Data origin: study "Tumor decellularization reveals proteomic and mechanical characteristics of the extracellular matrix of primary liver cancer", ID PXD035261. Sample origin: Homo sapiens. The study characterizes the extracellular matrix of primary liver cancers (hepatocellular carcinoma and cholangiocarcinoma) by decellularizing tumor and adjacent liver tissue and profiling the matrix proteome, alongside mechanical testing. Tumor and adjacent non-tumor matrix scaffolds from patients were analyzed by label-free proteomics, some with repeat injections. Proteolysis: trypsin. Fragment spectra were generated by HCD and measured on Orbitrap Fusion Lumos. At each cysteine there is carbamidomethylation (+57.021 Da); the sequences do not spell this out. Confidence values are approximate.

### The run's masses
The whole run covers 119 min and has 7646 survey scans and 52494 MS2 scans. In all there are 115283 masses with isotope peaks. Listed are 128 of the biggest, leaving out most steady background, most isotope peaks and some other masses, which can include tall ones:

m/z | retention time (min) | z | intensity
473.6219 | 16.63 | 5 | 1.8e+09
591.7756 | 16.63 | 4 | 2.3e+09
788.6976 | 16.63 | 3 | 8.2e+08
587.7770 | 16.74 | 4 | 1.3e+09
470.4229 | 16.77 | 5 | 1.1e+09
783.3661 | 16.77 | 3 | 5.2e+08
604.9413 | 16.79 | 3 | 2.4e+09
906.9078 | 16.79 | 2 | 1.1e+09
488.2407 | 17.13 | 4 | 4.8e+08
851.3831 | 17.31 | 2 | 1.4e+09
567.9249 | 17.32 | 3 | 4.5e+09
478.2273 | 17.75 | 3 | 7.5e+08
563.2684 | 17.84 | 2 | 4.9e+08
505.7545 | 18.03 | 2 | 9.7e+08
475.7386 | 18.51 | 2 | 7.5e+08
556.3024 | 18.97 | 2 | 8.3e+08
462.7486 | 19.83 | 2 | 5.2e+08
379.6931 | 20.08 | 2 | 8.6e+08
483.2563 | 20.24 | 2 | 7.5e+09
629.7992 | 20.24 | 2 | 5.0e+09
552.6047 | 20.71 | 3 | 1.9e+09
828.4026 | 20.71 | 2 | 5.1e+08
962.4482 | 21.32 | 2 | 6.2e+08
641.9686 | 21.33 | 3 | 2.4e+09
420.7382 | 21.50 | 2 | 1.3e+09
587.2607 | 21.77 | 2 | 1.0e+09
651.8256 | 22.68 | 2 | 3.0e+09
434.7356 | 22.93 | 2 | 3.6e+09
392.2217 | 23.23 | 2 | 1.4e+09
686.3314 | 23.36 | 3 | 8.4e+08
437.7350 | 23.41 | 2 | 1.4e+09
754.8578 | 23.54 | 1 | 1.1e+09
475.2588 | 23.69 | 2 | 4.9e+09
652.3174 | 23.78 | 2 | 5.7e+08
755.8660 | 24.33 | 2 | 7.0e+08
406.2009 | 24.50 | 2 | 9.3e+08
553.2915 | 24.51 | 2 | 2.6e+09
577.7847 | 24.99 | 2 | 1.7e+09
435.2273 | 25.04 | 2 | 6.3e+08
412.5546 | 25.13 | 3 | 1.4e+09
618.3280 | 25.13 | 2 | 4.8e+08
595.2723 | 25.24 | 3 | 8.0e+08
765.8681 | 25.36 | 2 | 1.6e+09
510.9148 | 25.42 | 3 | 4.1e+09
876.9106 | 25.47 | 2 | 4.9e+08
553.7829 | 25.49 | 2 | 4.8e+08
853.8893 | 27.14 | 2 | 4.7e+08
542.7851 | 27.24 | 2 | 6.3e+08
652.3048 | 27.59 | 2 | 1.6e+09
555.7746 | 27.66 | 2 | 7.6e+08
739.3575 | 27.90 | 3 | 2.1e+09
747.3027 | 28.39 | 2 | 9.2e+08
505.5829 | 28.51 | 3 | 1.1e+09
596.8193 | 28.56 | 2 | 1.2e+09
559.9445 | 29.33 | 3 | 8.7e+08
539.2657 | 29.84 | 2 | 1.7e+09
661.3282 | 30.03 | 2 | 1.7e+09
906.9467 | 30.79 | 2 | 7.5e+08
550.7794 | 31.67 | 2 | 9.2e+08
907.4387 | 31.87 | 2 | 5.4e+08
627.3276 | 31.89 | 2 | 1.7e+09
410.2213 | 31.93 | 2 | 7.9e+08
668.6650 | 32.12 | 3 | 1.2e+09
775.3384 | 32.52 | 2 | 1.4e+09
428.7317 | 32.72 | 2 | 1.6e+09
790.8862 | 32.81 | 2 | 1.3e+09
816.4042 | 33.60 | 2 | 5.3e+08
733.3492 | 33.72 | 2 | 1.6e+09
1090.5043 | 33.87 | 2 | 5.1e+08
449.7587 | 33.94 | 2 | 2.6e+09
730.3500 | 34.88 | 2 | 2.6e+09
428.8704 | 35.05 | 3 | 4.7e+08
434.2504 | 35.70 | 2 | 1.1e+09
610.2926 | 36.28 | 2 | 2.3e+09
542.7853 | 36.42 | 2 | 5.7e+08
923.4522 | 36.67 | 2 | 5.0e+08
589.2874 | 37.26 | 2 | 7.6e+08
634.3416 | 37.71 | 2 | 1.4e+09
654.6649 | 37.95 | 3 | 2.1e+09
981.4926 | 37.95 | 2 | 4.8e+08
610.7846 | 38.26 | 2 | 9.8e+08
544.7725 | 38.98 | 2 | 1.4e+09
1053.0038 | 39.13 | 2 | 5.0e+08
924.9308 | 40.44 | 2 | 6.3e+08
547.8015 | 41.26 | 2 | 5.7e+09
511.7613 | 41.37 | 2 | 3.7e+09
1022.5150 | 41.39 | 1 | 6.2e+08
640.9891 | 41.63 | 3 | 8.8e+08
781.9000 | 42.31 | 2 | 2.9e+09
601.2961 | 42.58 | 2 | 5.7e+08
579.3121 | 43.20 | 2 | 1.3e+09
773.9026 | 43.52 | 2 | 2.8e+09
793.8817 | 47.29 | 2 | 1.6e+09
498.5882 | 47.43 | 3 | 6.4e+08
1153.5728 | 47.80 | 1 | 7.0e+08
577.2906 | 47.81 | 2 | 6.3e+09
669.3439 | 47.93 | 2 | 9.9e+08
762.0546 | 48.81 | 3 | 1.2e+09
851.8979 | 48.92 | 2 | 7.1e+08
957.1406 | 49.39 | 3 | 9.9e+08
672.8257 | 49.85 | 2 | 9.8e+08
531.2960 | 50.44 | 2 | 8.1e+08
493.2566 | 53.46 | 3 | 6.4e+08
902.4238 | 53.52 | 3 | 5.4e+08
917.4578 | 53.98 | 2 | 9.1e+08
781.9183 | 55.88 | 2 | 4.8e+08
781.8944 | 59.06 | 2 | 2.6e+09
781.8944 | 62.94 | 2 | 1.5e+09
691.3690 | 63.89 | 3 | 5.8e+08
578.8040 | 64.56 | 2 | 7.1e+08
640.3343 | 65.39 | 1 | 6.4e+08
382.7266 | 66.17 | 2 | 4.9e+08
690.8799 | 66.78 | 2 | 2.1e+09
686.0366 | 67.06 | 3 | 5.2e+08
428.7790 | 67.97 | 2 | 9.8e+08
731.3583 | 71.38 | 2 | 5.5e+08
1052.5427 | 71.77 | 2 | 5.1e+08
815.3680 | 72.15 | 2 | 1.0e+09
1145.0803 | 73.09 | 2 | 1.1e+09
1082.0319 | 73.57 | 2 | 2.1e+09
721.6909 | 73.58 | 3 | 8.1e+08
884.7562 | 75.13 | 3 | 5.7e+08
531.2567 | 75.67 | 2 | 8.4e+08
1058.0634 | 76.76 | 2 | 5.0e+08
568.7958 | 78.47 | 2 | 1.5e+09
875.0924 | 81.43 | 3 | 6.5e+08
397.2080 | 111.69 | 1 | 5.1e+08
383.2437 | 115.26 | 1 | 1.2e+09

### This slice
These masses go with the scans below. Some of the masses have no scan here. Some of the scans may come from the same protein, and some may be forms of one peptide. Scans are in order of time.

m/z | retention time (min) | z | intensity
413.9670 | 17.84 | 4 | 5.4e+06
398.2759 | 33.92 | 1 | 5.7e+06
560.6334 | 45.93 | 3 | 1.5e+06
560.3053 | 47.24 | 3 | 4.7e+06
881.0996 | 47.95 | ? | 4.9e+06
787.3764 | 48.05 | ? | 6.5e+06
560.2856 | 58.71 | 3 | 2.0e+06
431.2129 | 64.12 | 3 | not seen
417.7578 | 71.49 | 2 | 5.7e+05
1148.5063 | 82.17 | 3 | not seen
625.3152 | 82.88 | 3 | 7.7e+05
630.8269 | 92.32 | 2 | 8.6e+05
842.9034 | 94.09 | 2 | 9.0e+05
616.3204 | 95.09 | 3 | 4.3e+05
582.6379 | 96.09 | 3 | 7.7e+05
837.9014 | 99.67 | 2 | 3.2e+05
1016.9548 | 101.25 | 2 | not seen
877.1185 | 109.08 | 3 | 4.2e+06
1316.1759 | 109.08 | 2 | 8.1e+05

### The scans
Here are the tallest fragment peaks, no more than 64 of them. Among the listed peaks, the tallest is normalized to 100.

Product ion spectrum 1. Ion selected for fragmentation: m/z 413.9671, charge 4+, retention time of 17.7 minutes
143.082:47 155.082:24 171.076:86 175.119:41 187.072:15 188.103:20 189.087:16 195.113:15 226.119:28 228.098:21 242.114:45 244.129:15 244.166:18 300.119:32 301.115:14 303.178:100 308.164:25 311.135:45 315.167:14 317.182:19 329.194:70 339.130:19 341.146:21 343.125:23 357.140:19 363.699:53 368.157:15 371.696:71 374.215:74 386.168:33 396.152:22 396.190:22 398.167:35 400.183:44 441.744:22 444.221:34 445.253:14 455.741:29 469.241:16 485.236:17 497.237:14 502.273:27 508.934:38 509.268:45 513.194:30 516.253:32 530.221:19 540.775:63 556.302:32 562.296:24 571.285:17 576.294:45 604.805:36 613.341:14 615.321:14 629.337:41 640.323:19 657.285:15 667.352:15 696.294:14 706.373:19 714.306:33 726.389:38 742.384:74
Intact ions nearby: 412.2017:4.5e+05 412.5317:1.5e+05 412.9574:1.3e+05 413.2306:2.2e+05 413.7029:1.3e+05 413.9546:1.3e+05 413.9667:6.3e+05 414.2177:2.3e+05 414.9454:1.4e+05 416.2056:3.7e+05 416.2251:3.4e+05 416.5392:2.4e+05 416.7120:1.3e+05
Call: PENVAPRSGATAGAAGGR(+14.02)
Match confidence: 25%
Other possibilities: another sequence or form (prob. 75%)
Matched peaks: 303.178: y3; 374.215: y4; 540.775: b11++; 576.294: b12++; 604.805: b13++; 502.273: y6; 341.146: b3; 640.323: b14++; 445.253: y5

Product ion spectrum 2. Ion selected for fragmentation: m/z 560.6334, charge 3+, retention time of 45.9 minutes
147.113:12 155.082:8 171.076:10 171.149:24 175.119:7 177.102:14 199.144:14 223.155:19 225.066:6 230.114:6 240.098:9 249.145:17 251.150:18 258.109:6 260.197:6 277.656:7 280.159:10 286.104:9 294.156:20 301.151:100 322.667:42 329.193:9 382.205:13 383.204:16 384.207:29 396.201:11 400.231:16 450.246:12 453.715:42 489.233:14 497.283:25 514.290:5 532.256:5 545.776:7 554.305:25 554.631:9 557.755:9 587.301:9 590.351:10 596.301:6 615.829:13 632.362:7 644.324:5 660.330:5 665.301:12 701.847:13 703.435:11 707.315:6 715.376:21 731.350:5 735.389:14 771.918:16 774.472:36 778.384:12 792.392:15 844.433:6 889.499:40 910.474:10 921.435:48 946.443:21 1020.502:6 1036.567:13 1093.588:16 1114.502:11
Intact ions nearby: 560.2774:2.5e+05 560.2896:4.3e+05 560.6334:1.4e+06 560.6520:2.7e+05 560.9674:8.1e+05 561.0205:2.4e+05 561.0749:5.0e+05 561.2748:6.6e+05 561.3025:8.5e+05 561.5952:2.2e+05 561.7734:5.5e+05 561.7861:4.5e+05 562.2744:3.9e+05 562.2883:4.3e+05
Call: HIAQHGFN(+0.98)AITQTIK
Match confidence: 99%
Other possibilities: none
Matched peaks: 322.667: b6++; 453.715: b8++; 889.499: y8; 774.472: y7; 715.376: y13++; 294.156: b5++; 223.155: a2; 251.150: b2; 1093.588: y10; 771.918: y14++; 489.233: b9++; 1036.567: y9; 701.847: b13-H2O++; 615.829: y11++; 147.113: y1; 450.246: b4; 703.435: y6; 396.201: b7++; 590.351: y5; 587.301: b5; 554.631: precursor-H2O+++; 545.776: b10++; 260.197: y2; 596.301: b11++; 230.114: internal-TQ; 644.324: b6; 660.330: b12++

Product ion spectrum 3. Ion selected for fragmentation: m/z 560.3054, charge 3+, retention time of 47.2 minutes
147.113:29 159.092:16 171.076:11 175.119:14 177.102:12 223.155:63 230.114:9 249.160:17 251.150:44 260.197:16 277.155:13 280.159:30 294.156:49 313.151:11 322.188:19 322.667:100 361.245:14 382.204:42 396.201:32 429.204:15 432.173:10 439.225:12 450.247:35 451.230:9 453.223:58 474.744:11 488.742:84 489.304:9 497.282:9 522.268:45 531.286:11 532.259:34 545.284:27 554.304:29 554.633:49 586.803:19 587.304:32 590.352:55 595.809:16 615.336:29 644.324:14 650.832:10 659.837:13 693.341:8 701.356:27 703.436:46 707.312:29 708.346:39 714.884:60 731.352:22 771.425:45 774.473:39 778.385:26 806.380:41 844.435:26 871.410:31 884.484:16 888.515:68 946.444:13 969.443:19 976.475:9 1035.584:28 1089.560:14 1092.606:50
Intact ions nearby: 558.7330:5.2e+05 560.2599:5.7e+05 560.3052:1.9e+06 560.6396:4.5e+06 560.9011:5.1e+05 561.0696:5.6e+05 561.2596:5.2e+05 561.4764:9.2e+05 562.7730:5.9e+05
Relative to scan 2, the neutral mass is about 0.98 Da lighter. The peaks in common include that scan's b6, b6++, b7++, y1, y2, y5, y6 and y7. Moved by the same mass, divided by the ion's charge: scan 2's b8++ to 453.223, b9++ to 488.742, b10++ to 545.284, b11++ to 595.809, b12++ to 659.837.
Call: HIAQHGFNAITQTIK
Match confidence: 99%
Other possibilities: none
Matched peaks: 322.667: b6++; 488.742: b9++; 888.515: y8; 223.155: a2; 714.884: y13++; 453.223: b8++; 590.352: y5; 1092.606: y10; 554.633: precursor-NH3+++; 294.156: b5++; 703.436: y6; 771.425: y14++; 251.150: b2; 774.473: y7; 450.247: b4; 396.201: b7++; 587.304: b5; 147.113: y1; 554.304: precursor-H2O+++; 615.336: y11++; 1035.584: y9; 545.284: b10++; 701.356: b13-H2O++; 322.188: b3; 586.803: b11-H2O++; 595.809: b11++; 260.197: y2; 644.324: b6; 361.245: y3; 1089.560: b10; 659.837: b12++; 650.832: b12-H2O++; 976.475: b9; 230.114: internal-TQ; 489.304: y4

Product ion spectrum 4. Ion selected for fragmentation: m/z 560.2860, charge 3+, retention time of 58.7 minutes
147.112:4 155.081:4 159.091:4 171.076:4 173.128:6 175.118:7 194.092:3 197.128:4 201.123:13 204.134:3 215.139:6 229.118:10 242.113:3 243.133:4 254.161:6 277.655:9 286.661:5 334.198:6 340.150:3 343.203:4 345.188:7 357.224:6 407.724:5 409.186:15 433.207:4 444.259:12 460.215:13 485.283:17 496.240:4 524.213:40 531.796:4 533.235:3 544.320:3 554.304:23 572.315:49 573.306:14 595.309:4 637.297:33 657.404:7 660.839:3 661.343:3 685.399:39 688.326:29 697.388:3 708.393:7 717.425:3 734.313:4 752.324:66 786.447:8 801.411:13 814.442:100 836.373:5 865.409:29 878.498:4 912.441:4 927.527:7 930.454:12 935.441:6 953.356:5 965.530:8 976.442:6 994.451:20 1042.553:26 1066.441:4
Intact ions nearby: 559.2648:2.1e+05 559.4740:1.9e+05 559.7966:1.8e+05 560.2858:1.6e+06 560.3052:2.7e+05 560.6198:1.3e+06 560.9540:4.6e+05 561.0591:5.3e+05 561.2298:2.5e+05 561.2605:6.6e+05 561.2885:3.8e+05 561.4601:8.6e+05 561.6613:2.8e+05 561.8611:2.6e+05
Call: RTVQSLEIDLDSM(+15.99)R
Match confidence: 99%
Other possibilities: none
Matched peaks: 814.442: b7; 752.324: y6; 572.315: b5; 524.213: y4; 685.399: b6; 637.297: y5; 688.326: y6-CH4SO; 865.409: y7; 1042.553: b9; 554.304: b5-H2O; 994.451: y8; 485.283: b4; 409.186: y3; 201.123: internal-TV; 801.411: y7-CH4SO; 460.215: y4-CH4SO; 930.454: y8-CH4SO; 229.118: internal-ID; 277.655: b5-H2O++; 786.447: a7; 175.118: y1; 657.404: a6; 927.527: b8; 345.188: y3-CH4SO; 173.128: internal-TV-CO; 334.198: b6-H2O++; 215.139: internal-LE-CO; 976.442: y8-H2O; 357.224: b3; 286.661: b5++; 407.724: b7++; 243.133: internal-LE; 343.203: b6++; 433.207: y7++; 734.313: y6-H2O; 544.320: a5

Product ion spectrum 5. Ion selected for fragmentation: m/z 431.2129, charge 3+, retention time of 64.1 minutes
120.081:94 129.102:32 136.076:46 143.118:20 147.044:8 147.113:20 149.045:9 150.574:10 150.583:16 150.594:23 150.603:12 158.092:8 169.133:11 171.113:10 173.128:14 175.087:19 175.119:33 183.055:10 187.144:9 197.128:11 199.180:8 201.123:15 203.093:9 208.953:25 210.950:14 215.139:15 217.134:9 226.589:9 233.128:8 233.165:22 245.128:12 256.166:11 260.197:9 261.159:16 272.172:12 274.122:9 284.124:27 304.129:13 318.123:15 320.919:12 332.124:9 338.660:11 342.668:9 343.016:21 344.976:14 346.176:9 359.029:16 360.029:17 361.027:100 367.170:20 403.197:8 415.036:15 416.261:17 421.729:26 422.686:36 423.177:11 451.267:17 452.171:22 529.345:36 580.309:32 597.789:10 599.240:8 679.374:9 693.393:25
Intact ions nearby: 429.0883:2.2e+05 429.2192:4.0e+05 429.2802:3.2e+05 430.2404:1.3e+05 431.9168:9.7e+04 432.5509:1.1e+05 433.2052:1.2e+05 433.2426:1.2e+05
Call: PGCHFLELYR
Match confidence: 99%
Other possibilities: none
Matched peaks: 120.081: immonium F; 136.076: immonium Y; 175.119: y1; 580.309: y4; 693.393: y5; 452.171: b4; 451.267: y3; 597.789: y9++; 226.589: b4++; 158.092: y1-NH3; 599.240: b5

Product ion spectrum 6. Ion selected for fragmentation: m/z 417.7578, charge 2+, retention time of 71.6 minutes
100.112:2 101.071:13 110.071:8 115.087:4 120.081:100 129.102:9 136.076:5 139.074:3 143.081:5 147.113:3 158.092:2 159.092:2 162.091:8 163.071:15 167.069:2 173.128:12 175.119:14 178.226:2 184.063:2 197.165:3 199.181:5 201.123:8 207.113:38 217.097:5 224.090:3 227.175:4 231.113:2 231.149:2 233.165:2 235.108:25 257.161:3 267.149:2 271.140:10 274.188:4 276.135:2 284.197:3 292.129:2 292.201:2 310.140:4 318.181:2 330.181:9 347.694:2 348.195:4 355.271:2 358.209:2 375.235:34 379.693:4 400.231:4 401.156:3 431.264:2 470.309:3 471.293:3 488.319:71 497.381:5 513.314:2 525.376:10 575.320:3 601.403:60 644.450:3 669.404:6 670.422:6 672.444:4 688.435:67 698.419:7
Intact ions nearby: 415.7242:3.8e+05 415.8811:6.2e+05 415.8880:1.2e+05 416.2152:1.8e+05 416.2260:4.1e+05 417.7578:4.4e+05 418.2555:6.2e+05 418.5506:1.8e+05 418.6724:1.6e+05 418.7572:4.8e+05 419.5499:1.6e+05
Call: unassigned

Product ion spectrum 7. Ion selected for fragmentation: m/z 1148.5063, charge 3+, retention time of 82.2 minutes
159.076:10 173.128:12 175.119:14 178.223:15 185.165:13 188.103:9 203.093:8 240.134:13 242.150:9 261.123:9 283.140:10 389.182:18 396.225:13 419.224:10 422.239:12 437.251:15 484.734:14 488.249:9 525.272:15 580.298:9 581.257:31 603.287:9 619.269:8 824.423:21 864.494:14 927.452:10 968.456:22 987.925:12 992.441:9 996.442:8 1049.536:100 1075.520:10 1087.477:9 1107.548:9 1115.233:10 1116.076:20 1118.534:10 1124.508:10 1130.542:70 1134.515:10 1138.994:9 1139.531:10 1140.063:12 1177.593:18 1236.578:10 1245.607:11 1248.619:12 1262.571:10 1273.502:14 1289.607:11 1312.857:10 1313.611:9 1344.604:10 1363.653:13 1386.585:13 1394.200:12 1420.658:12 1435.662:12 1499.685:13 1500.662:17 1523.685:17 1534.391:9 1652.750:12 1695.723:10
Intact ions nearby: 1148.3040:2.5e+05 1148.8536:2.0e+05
Call: FCDVKDETYDLLYQ(+0.98)Q(+0.98)CDAQPGASGSGVYVR
Match confidence: 70%
Other possibilities: FCDVKDETYDLLYQQ(+0.98)CDAQPGASGSGVYVR picked at isotope +1 (prob. 10%); another sequence or form (prob. 20%)
Matched peaks (best match): 1049.536: y11; 824.423: y8; 1177.593: y12; 1523.685: y15; 525.272: y11++; 437.251: y3; 175.119: y1; 1273.502: b10; 1386.585: b11; 1363.653: y14; 283.140: internal-QPG; 1134.515: y21-H2O++; 580.298: y12-H2O++

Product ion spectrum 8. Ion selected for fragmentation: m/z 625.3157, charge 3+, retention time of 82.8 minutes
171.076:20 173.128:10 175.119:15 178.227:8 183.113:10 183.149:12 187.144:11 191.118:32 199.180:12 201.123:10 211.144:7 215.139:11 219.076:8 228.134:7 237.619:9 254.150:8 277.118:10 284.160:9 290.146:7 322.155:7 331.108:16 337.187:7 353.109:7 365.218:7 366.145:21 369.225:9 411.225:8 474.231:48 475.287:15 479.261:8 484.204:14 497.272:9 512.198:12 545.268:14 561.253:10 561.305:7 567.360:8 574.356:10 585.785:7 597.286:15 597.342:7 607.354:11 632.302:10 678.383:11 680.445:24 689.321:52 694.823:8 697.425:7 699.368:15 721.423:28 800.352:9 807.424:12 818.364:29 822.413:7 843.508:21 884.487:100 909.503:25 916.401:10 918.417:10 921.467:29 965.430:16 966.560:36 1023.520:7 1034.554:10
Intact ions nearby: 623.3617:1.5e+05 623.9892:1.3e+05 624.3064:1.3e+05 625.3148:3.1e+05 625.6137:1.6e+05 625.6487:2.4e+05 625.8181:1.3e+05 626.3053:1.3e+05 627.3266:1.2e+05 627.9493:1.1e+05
Call: ITGLDAAGPLFEGSAPSN(+0.98)R
Match confidence: 98%
Other possibilities: none
Matched peaks: 689.321: y7; 474.231: y4; 818.364: y8; 909.503: b10; 965.430: y9; 175.119: y1; 699.368: b8; 545.268: y5; 215.139: b2; 187.144: a2; 632.302: y6; 800.352: y8-H2O; 237.619: y4++; 254.150: b3-H2O; 290.146: y2

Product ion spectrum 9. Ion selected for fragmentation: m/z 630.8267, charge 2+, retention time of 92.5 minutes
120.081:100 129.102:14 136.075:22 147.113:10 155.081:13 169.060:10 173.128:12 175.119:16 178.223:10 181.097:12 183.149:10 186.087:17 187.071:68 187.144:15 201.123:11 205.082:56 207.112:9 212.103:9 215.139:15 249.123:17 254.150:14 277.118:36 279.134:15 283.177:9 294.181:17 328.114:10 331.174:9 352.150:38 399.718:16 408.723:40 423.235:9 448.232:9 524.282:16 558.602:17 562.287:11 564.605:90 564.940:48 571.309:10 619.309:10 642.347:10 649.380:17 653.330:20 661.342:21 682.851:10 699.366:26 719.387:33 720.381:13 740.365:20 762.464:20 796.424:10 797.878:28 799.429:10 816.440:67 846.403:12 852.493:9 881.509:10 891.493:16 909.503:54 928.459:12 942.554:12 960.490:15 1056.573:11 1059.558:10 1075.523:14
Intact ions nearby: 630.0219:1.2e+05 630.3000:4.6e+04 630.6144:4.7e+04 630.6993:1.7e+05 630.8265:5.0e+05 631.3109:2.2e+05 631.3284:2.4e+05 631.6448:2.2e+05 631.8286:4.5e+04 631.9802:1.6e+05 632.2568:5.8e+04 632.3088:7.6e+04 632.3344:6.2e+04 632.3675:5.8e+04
Compared with scan 8, the neutral mass is about 613.29 Da lighter. Shared peaks include scan 8's b2, b8 and b10. Moved by the same mass: that scan's y8 to 205.082 (y2 here), y9 to 352.150 (y3 here).
Call: ITGLDAAGPLFEG
Match confidence: 99%
Other possibilities: none
Matched peaks: 120.081: immonium F; 187.071: y2-H2O; 205.082: y2; 909.503: b10; 352.150: y3; 699.366: b8; 891.493: b10-H2O; 215.139: b2; 187.144: a2; 254.150: b3-H2O; 562.287: y5; 1056.573: b11; 881.509: a10; 571.309: b6; 642.347: b7; 619.309: y6; 796.424: b9

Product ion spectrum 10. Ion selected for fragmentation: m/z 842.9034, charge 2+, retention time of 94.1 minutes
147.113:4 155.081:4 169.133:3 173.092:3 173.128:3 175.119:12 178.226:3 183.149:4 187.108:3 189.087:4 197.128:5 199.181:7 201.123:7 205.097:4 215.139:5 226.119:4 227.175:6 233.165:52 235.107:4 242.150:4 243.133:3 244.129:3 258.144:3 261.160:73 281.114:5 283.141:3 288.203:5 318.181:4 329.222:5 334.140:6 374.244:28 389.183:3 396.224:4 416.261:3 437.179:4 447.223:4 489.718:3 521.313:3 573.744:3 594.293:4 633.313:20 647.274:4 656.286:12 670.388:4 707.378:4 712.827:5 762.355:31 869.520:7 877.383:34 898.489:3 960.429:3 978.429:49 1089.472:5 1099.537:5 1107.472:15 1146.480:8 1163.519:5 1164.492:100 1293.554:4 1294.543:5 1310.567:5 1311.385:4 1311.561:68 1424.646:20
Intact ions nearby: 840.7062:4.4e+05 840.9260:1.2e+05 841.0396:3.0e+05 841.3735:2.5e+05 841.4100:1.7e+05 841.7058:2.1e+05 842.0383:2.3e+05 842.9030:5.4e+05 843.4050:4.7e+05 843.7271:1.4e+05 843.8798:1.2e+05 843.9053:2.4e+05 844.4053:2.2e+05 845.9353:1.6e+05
Call: FLLFGETN(+0.98)Q(+0.98)GCQIR
Match confidence: 99%
Other possibilities: none
Matched peaks: 1164.492: y10; 261.160: b2; 1311.561: y11; 233.165: a2; 978.429: y8; 877.383: y7; 762.355: y6; 374.244: b3; 633.313: y5; 1424.646: y12; 1107.472: y9; 175.119: y1; 656.286: y11++; 1146.480: y10-H2O; 199.181: internal-LL-CO; 227.175: internal-LL; 334.140: internal-FGE; 288.203: y2; 1089.472: y9-H2O; 712.827: y12++; 1294.543: y11-NH3; 205.097: internal-FG; 242.150: internal-QI; 707.378: b6; 318.181: internal-LFG; 447.223: internal-LFGE; 1293.554: y11-H2O; 647.274: y11-H2O++; 416.261: y3; 489.718: y8++; 521.313: b4; 573.744: y10-H2O++

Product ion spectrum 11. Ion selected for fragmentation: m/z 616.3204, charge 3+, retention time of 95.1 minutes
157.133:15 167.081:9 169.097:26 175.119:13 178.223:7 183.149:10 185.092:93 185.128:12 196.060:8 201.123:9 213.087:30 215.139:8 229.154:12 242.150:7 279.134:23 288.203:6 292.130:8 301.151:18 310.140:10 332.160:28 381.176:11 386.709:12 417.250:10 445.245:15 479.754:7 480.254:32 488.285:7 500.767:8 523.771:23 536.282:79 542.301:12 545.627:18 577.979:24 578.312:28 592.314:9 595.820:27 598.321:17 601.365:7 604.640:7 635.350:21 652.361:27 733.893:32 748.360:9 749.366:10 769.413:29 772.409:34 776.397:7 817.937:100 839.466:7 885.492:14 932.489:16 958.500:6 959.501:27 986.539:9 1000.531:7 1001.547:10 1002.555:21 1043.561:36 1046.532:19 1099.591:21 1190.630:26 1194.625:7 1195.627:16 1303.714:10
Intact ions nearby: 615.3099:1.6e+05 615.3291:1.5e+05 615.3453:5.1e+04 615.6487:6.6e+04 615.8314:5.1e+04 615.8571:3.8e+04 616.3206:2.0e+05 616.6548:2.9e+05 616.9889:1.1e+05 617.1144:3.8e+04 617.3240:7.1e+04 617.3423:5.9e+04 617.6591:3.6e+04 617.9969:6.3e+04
Call: DPPAYLFGTIHVPYTR
Match confidence: 99%
Other possibilities: none
Matched peaks: 817.937: y14++; 185.092: a2; 536.282: y4; 1043.561: y9; 772.409: y6; 733.893: y12++; 213.087: b2; 769.413: y13++; 578.312: y15+++ isotope; 332.160: internal-PAY; 595.820: y10++; 652.361: y11++; 169.097: internal-PA; 1190.630: y10; 577.979: y15+++; 635.350: y5; 545.627: y14+++; 445.245: internal-PAYL; 885.492: y7; 175.119: y1; 386.709: y6++; 542.301: internal-PPAYL; 381.176: b4; 310.140: b3; 1303.714: y11; 592.314: internal-PAYLF; 986.539: y8; 292.130: b3-H2O; 215.139: internal-TI

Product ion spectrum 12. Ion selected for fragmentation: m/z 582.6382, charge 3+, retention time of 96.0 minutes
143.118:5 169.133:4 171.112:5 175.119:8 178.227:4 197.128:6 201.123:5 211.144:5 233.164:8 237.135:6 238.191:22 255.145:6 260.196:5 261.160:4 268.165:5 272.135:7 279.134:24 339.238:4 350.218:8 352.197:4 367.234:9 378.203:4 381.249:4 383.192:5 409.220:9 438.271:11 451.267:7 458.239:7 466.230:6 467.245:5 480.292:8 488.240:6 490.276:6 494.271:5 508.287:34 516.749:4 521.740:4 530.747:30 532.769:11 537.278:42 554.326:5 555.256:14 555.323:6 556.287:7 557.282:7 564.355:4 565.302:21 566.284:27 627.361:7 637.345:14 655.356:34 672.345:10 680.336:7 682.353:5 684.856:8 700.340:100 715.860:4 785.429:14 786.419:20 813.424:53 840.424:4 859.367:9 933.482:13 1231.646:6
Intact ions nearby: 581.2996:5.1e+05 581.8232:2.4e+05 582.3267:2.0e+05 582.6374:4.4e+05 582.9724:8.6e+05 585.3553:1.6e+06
Call: RDPPAYLFGTIHVPY
Match confidence: 99%
Other possibilities: none
Matched peaks: 700.340: b6; 813.424: b7; 537.278: b5; 279.134: y2; 786.419: y7; 785.429: a7; 933.482: y8; 672.345: a6; 409.220: internal-GTIH; 350.218: internal-IHV; 684.856: b12++; 272.135: b2; 451.267: internal-TIHV; 458.239: y8-H2O++; 1231.646: b11; 467.245: y8++; 352.197: internal-TIH; 378.203: y3

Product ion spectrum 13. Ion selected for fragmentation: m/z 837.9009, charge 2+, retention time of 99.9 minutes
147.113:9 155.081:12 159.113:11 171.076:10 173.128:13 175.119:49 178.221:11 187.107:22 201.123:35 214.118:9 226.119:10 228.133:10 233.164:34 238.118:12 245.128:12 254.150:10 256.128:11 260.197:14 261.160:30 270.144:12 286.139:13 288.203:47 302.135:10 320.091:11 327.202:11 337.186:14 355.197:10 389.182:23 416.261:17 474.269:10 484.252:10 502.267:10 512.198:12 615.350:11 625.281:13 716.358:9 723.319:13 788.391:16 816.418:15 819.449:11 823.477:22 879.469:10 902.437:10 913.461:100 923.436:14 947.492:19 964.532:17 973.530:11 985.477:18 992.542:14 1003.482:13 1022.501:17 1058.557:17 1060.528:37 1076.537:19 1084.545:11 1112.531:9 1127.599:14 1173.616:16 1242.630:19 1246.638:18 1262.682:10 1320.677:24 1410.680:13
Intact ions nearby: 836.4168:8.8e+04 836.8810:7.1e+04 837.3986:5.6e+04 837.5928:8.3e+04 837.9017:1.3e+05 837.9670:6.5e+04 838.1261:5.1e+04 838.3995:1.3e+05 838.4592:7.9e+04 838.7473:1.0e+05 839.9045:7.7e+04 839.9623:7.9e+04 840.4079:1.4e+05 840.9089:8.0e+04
Call: DIGM(+15.99)DYDYALLELK
Match confidence: 80%
Other possibilities: another sequence or form (prob. 20%)
Matched peaks: 201.123: a2; 1242.630: y10; 964.532: y8; 1127.599: y9; 260.197: y2; 286.139: b3; 147.113: y1

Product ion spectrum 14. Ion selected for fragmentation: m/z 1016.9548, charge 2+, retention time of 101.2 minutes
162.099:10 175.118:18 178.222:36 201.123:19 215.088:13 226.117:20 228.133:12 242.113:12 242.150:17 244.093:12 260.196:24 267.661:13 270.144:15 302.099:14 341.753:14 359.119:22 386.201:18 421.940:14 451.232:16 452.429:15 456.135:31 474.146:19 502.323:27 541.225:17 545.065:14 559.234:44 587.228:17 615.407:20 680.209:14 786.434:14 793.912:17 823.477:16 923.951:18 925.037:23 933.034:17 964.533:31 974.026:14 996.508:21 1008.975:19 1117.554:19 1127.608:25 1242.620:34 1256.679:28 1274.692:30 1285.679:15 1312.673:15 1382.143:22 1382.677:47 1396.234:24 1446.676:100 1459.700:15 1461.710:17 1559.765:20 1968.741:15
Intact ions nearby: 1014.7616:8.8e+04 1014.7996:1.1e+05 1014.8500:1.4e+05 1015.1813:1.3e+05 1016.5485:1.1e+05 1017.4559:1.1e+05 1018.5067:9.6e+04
Call: GN(+0.98)AN(+0.98)DIGM(+15.99)DYDYALLELK
Match confidence: 95%
Other possibilities: none
Matched peaks: 1446.676: y12; 1382.677: y12-CH4SO; 559.234: a6; 1242.620: y10; 964.533: y8; 456.135: b5-H2O; 502.323: y4; 260.196: y2; 359.119: b4; 615.407: y5; 1559.765: y13; 474.146: b5; 587.228: b6; 302.099: internal-N(+0.98)AN(+0.98); 244.093: b3

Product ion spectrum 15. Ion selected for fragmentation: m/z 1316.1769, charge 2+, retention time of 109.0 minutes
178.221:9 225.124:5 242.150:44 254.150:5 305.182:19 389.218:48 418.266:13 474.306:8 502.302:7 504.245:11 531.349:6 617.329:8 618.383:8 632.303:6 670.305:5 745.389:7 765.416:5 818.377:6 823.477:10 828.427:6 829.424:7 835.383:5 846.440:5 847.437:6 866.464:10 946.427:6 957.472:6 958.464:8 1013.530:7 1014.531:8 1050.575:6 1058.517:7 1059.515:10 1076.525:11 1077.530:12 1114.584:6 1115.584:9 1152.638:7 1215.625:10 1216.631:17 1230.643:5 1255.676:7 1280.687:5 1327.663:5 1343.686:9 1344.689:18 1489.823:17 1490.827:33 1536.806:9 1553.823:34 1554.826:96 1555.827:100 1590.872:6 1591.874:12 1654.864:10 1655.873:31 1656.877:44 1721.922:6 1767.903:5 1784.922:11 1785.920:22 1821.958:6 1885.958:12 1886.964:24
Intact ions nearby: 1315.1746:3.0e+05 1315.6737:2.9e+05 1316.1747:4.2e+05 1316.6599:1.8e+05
Call: IQFIN(+0.98)QTETPIQTTFTM(+15.99)SLLGTK picked at isotope +2
Match confidence: 90%
Other possibilities: none
Matched peaks: 1555.827: y14 2nd isotope; 1554.826: y14 isotope; 389.218: b3; 242.150: b2; 1656.877: y15 2nd isotope; 1553.823: y14; 1490.827: y14-CH4SO isotope; 1655.873: y15 isotope; 305.182: y3; 1344.689: y12 isotope; 1489.823: y14-CH4SO; 1216.631: y11 isotope; 418.266: y4; 1591.874: y15-CH4SO isotope; 1077.530: b9 isotope; 504.245: internal-QFIN(+0.98); 1076.525: b9; 1215.625: y11; 866.464: y8; 1059.515: b9-H2O isotope; 1654.864: y15; 1536.806: y14-NH3; 1343.686: y12; 1115.584: y10 isotope; 618.383: y6; 474.306: a4; 1014.531: y9 isotope; 617.329: b5; 1058.517: b9-H2O; 829.424: b7-H2O isotope; 745.389: b6; 1013.530: y9; 502.302: b4; 847.437: b7 isotope; 1590.872: y15-CH4SO; 1114.584: y10; 1050.575: y10-CH4SO; 957.472: b8-H2O; 531.349: y5; 828.427: b7-H2O; 846.440: b7; 765.416: y7; 225.124: b2-NH3

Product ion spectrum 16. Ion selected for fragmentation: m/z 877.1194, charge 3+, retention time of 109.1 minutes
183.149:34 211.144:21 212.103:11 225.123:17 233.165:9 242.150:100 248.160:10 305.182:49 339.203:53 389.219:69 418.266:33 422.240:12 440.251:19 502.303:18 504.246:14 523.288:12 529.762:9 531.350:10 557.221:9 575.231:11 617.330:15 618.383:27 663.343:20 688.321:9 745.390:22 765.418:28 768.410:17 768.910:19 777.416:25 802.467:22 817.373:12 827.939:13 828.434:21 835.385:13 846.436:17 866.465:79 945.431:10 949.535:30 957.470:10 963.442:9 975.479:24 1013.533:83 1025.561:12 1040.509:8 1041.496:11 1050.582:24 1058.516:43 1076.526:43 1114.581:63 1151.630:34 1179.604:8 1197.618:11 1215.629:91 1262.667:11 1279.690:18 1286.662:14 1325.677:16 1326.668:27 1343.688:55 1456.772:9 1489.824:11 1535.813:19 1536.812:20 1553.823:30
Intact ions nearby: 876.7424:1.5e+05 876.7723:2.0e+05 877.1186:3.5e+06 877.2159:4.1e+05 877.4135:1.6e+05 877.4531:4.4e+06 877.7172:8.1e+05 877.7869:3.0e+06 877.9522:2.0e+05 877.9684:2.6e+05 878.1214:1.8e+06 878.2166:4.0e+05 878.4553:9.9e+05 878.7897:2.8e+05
Call: IQFIN(+0.98)QTETPIQTTFTM(+15.99)SLLGTK
Match confidence: 95%
Other possibilities: none
Matched peaks: 242.150: b2; 1215.629: y11; 1013.533: y9; 866.465: y8; 389.219: b3; 1114.581: y10; 1343.688: y12; 339.203: internal-PIQ; 305.182: y3; 1076.526: b9; 1058.516: b9-H2O; 1151.630: y11-CH4SO; 183.149: internal-PI-CO; 418.266: y4; 949.535: y9-CH4SO; 1553.823: y14; 765.418: y7; 1326.668: y12-NH3; 618.383: y6; 777.416: y14++; 1050.582: y10-CH4SO; 975.479: b8; 802.467: y8-CH4SO; 745.390: b6; 211.144: internal-PI; 828.434: y15++ isotope; 663.343: y12-H2O++; 1536.812: y14-H2O isotope; 440.251: internal-TPIQ; 1535.813: y14-H2O; 768.910: y14-NH3++; 502.303: b4; 1279.690: y12-CH4SO; 846.436: b7; 225.123: b2-NH3; 768.410: y14-H2O++; 1325.677: y12-H2O; 617.330: b5; 1286.662: b11; 504.246: internal-QFIN(+0.98); 827.939: y15++; 1197.618: y11-H2O; 1489.824: y14-CH4SO; 531.350: y5; 957.470: b8-H2O; 248.160: y2; 1456.772: y13

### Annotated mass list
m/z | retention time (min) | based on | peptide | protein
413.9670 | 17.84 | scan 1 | PENVAPRSGATAGAAGGR(+14.02) (only a guess) | CCT4, if the peptide is right
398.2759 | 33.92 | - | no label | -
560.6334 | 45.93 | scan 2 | HIAQHGFN(+0.98)AITQTIK | LIPC
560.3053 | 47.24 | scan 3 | HIAQHGFNAITQTIK | LIPC
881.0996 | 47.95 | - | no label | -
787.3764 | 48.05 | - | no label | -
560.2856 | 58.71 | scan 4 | RTVQSLEIDLDSM(+15.99)R | KRT18 (or a close relative)
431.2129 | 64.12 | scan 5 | PGCHFLELYR | LIPC
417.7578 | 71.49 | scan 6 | no label | -
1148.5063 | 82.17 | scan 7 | FCDVKDETYDLLYQ(+0.98)Q(+0.98)CDAQPGASGSGVYVR (uncertain) | PRSS23, if the peptide is right
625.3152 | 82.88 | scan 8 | ITGLDAAGPLFEGSAPSN(+0.98)R | LIPC
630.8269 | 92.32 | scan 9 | ITGLDAAGPLFEG | LIPC
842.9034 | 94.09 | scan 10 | FLLFGETN(+0.98)Q(+0.98)GCQIR | LIPC
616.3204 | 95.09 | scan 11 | DPPAYLFGTIHVPYTR | TRABD2B
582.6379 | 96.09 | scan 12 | RDPPAYLFGTIHVPY | TRABD2B
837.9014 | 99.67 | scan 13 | DIGM(+15.99)DYDYALLELK (uncertain) | PRSS23, if the peptide is right
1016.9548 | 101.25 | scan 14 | GN(+0.98)AN(+0.98)DIGM(+15.99)DYDYALLELK | PRSS23
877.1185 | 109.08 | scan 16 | IQFIN(+0.98)QTETPIQTTFTM(+15.99)SLLGTK | LIPC
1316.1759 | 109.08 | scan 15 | IQFIN(+0.98)QTETPIQTTFTM(+15.99)SLLGTK picked at isotope +2 | LIPC

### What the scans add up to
- Scans 2, 3, 5, 8, 9, 10, 15 and 16: 6 peptides of Hepatic triacylglycerol lipase (LIPC, P11150). These scans cover residues 52-65, 190-208, 252-276 and 358-380 of its 499 residues.
- Scans 11 and 12: 2 peptides of Metalloprotease TIKI2 (TRABD2B, A6NFA1). These scans cover residues 47-63 of its 517 residues.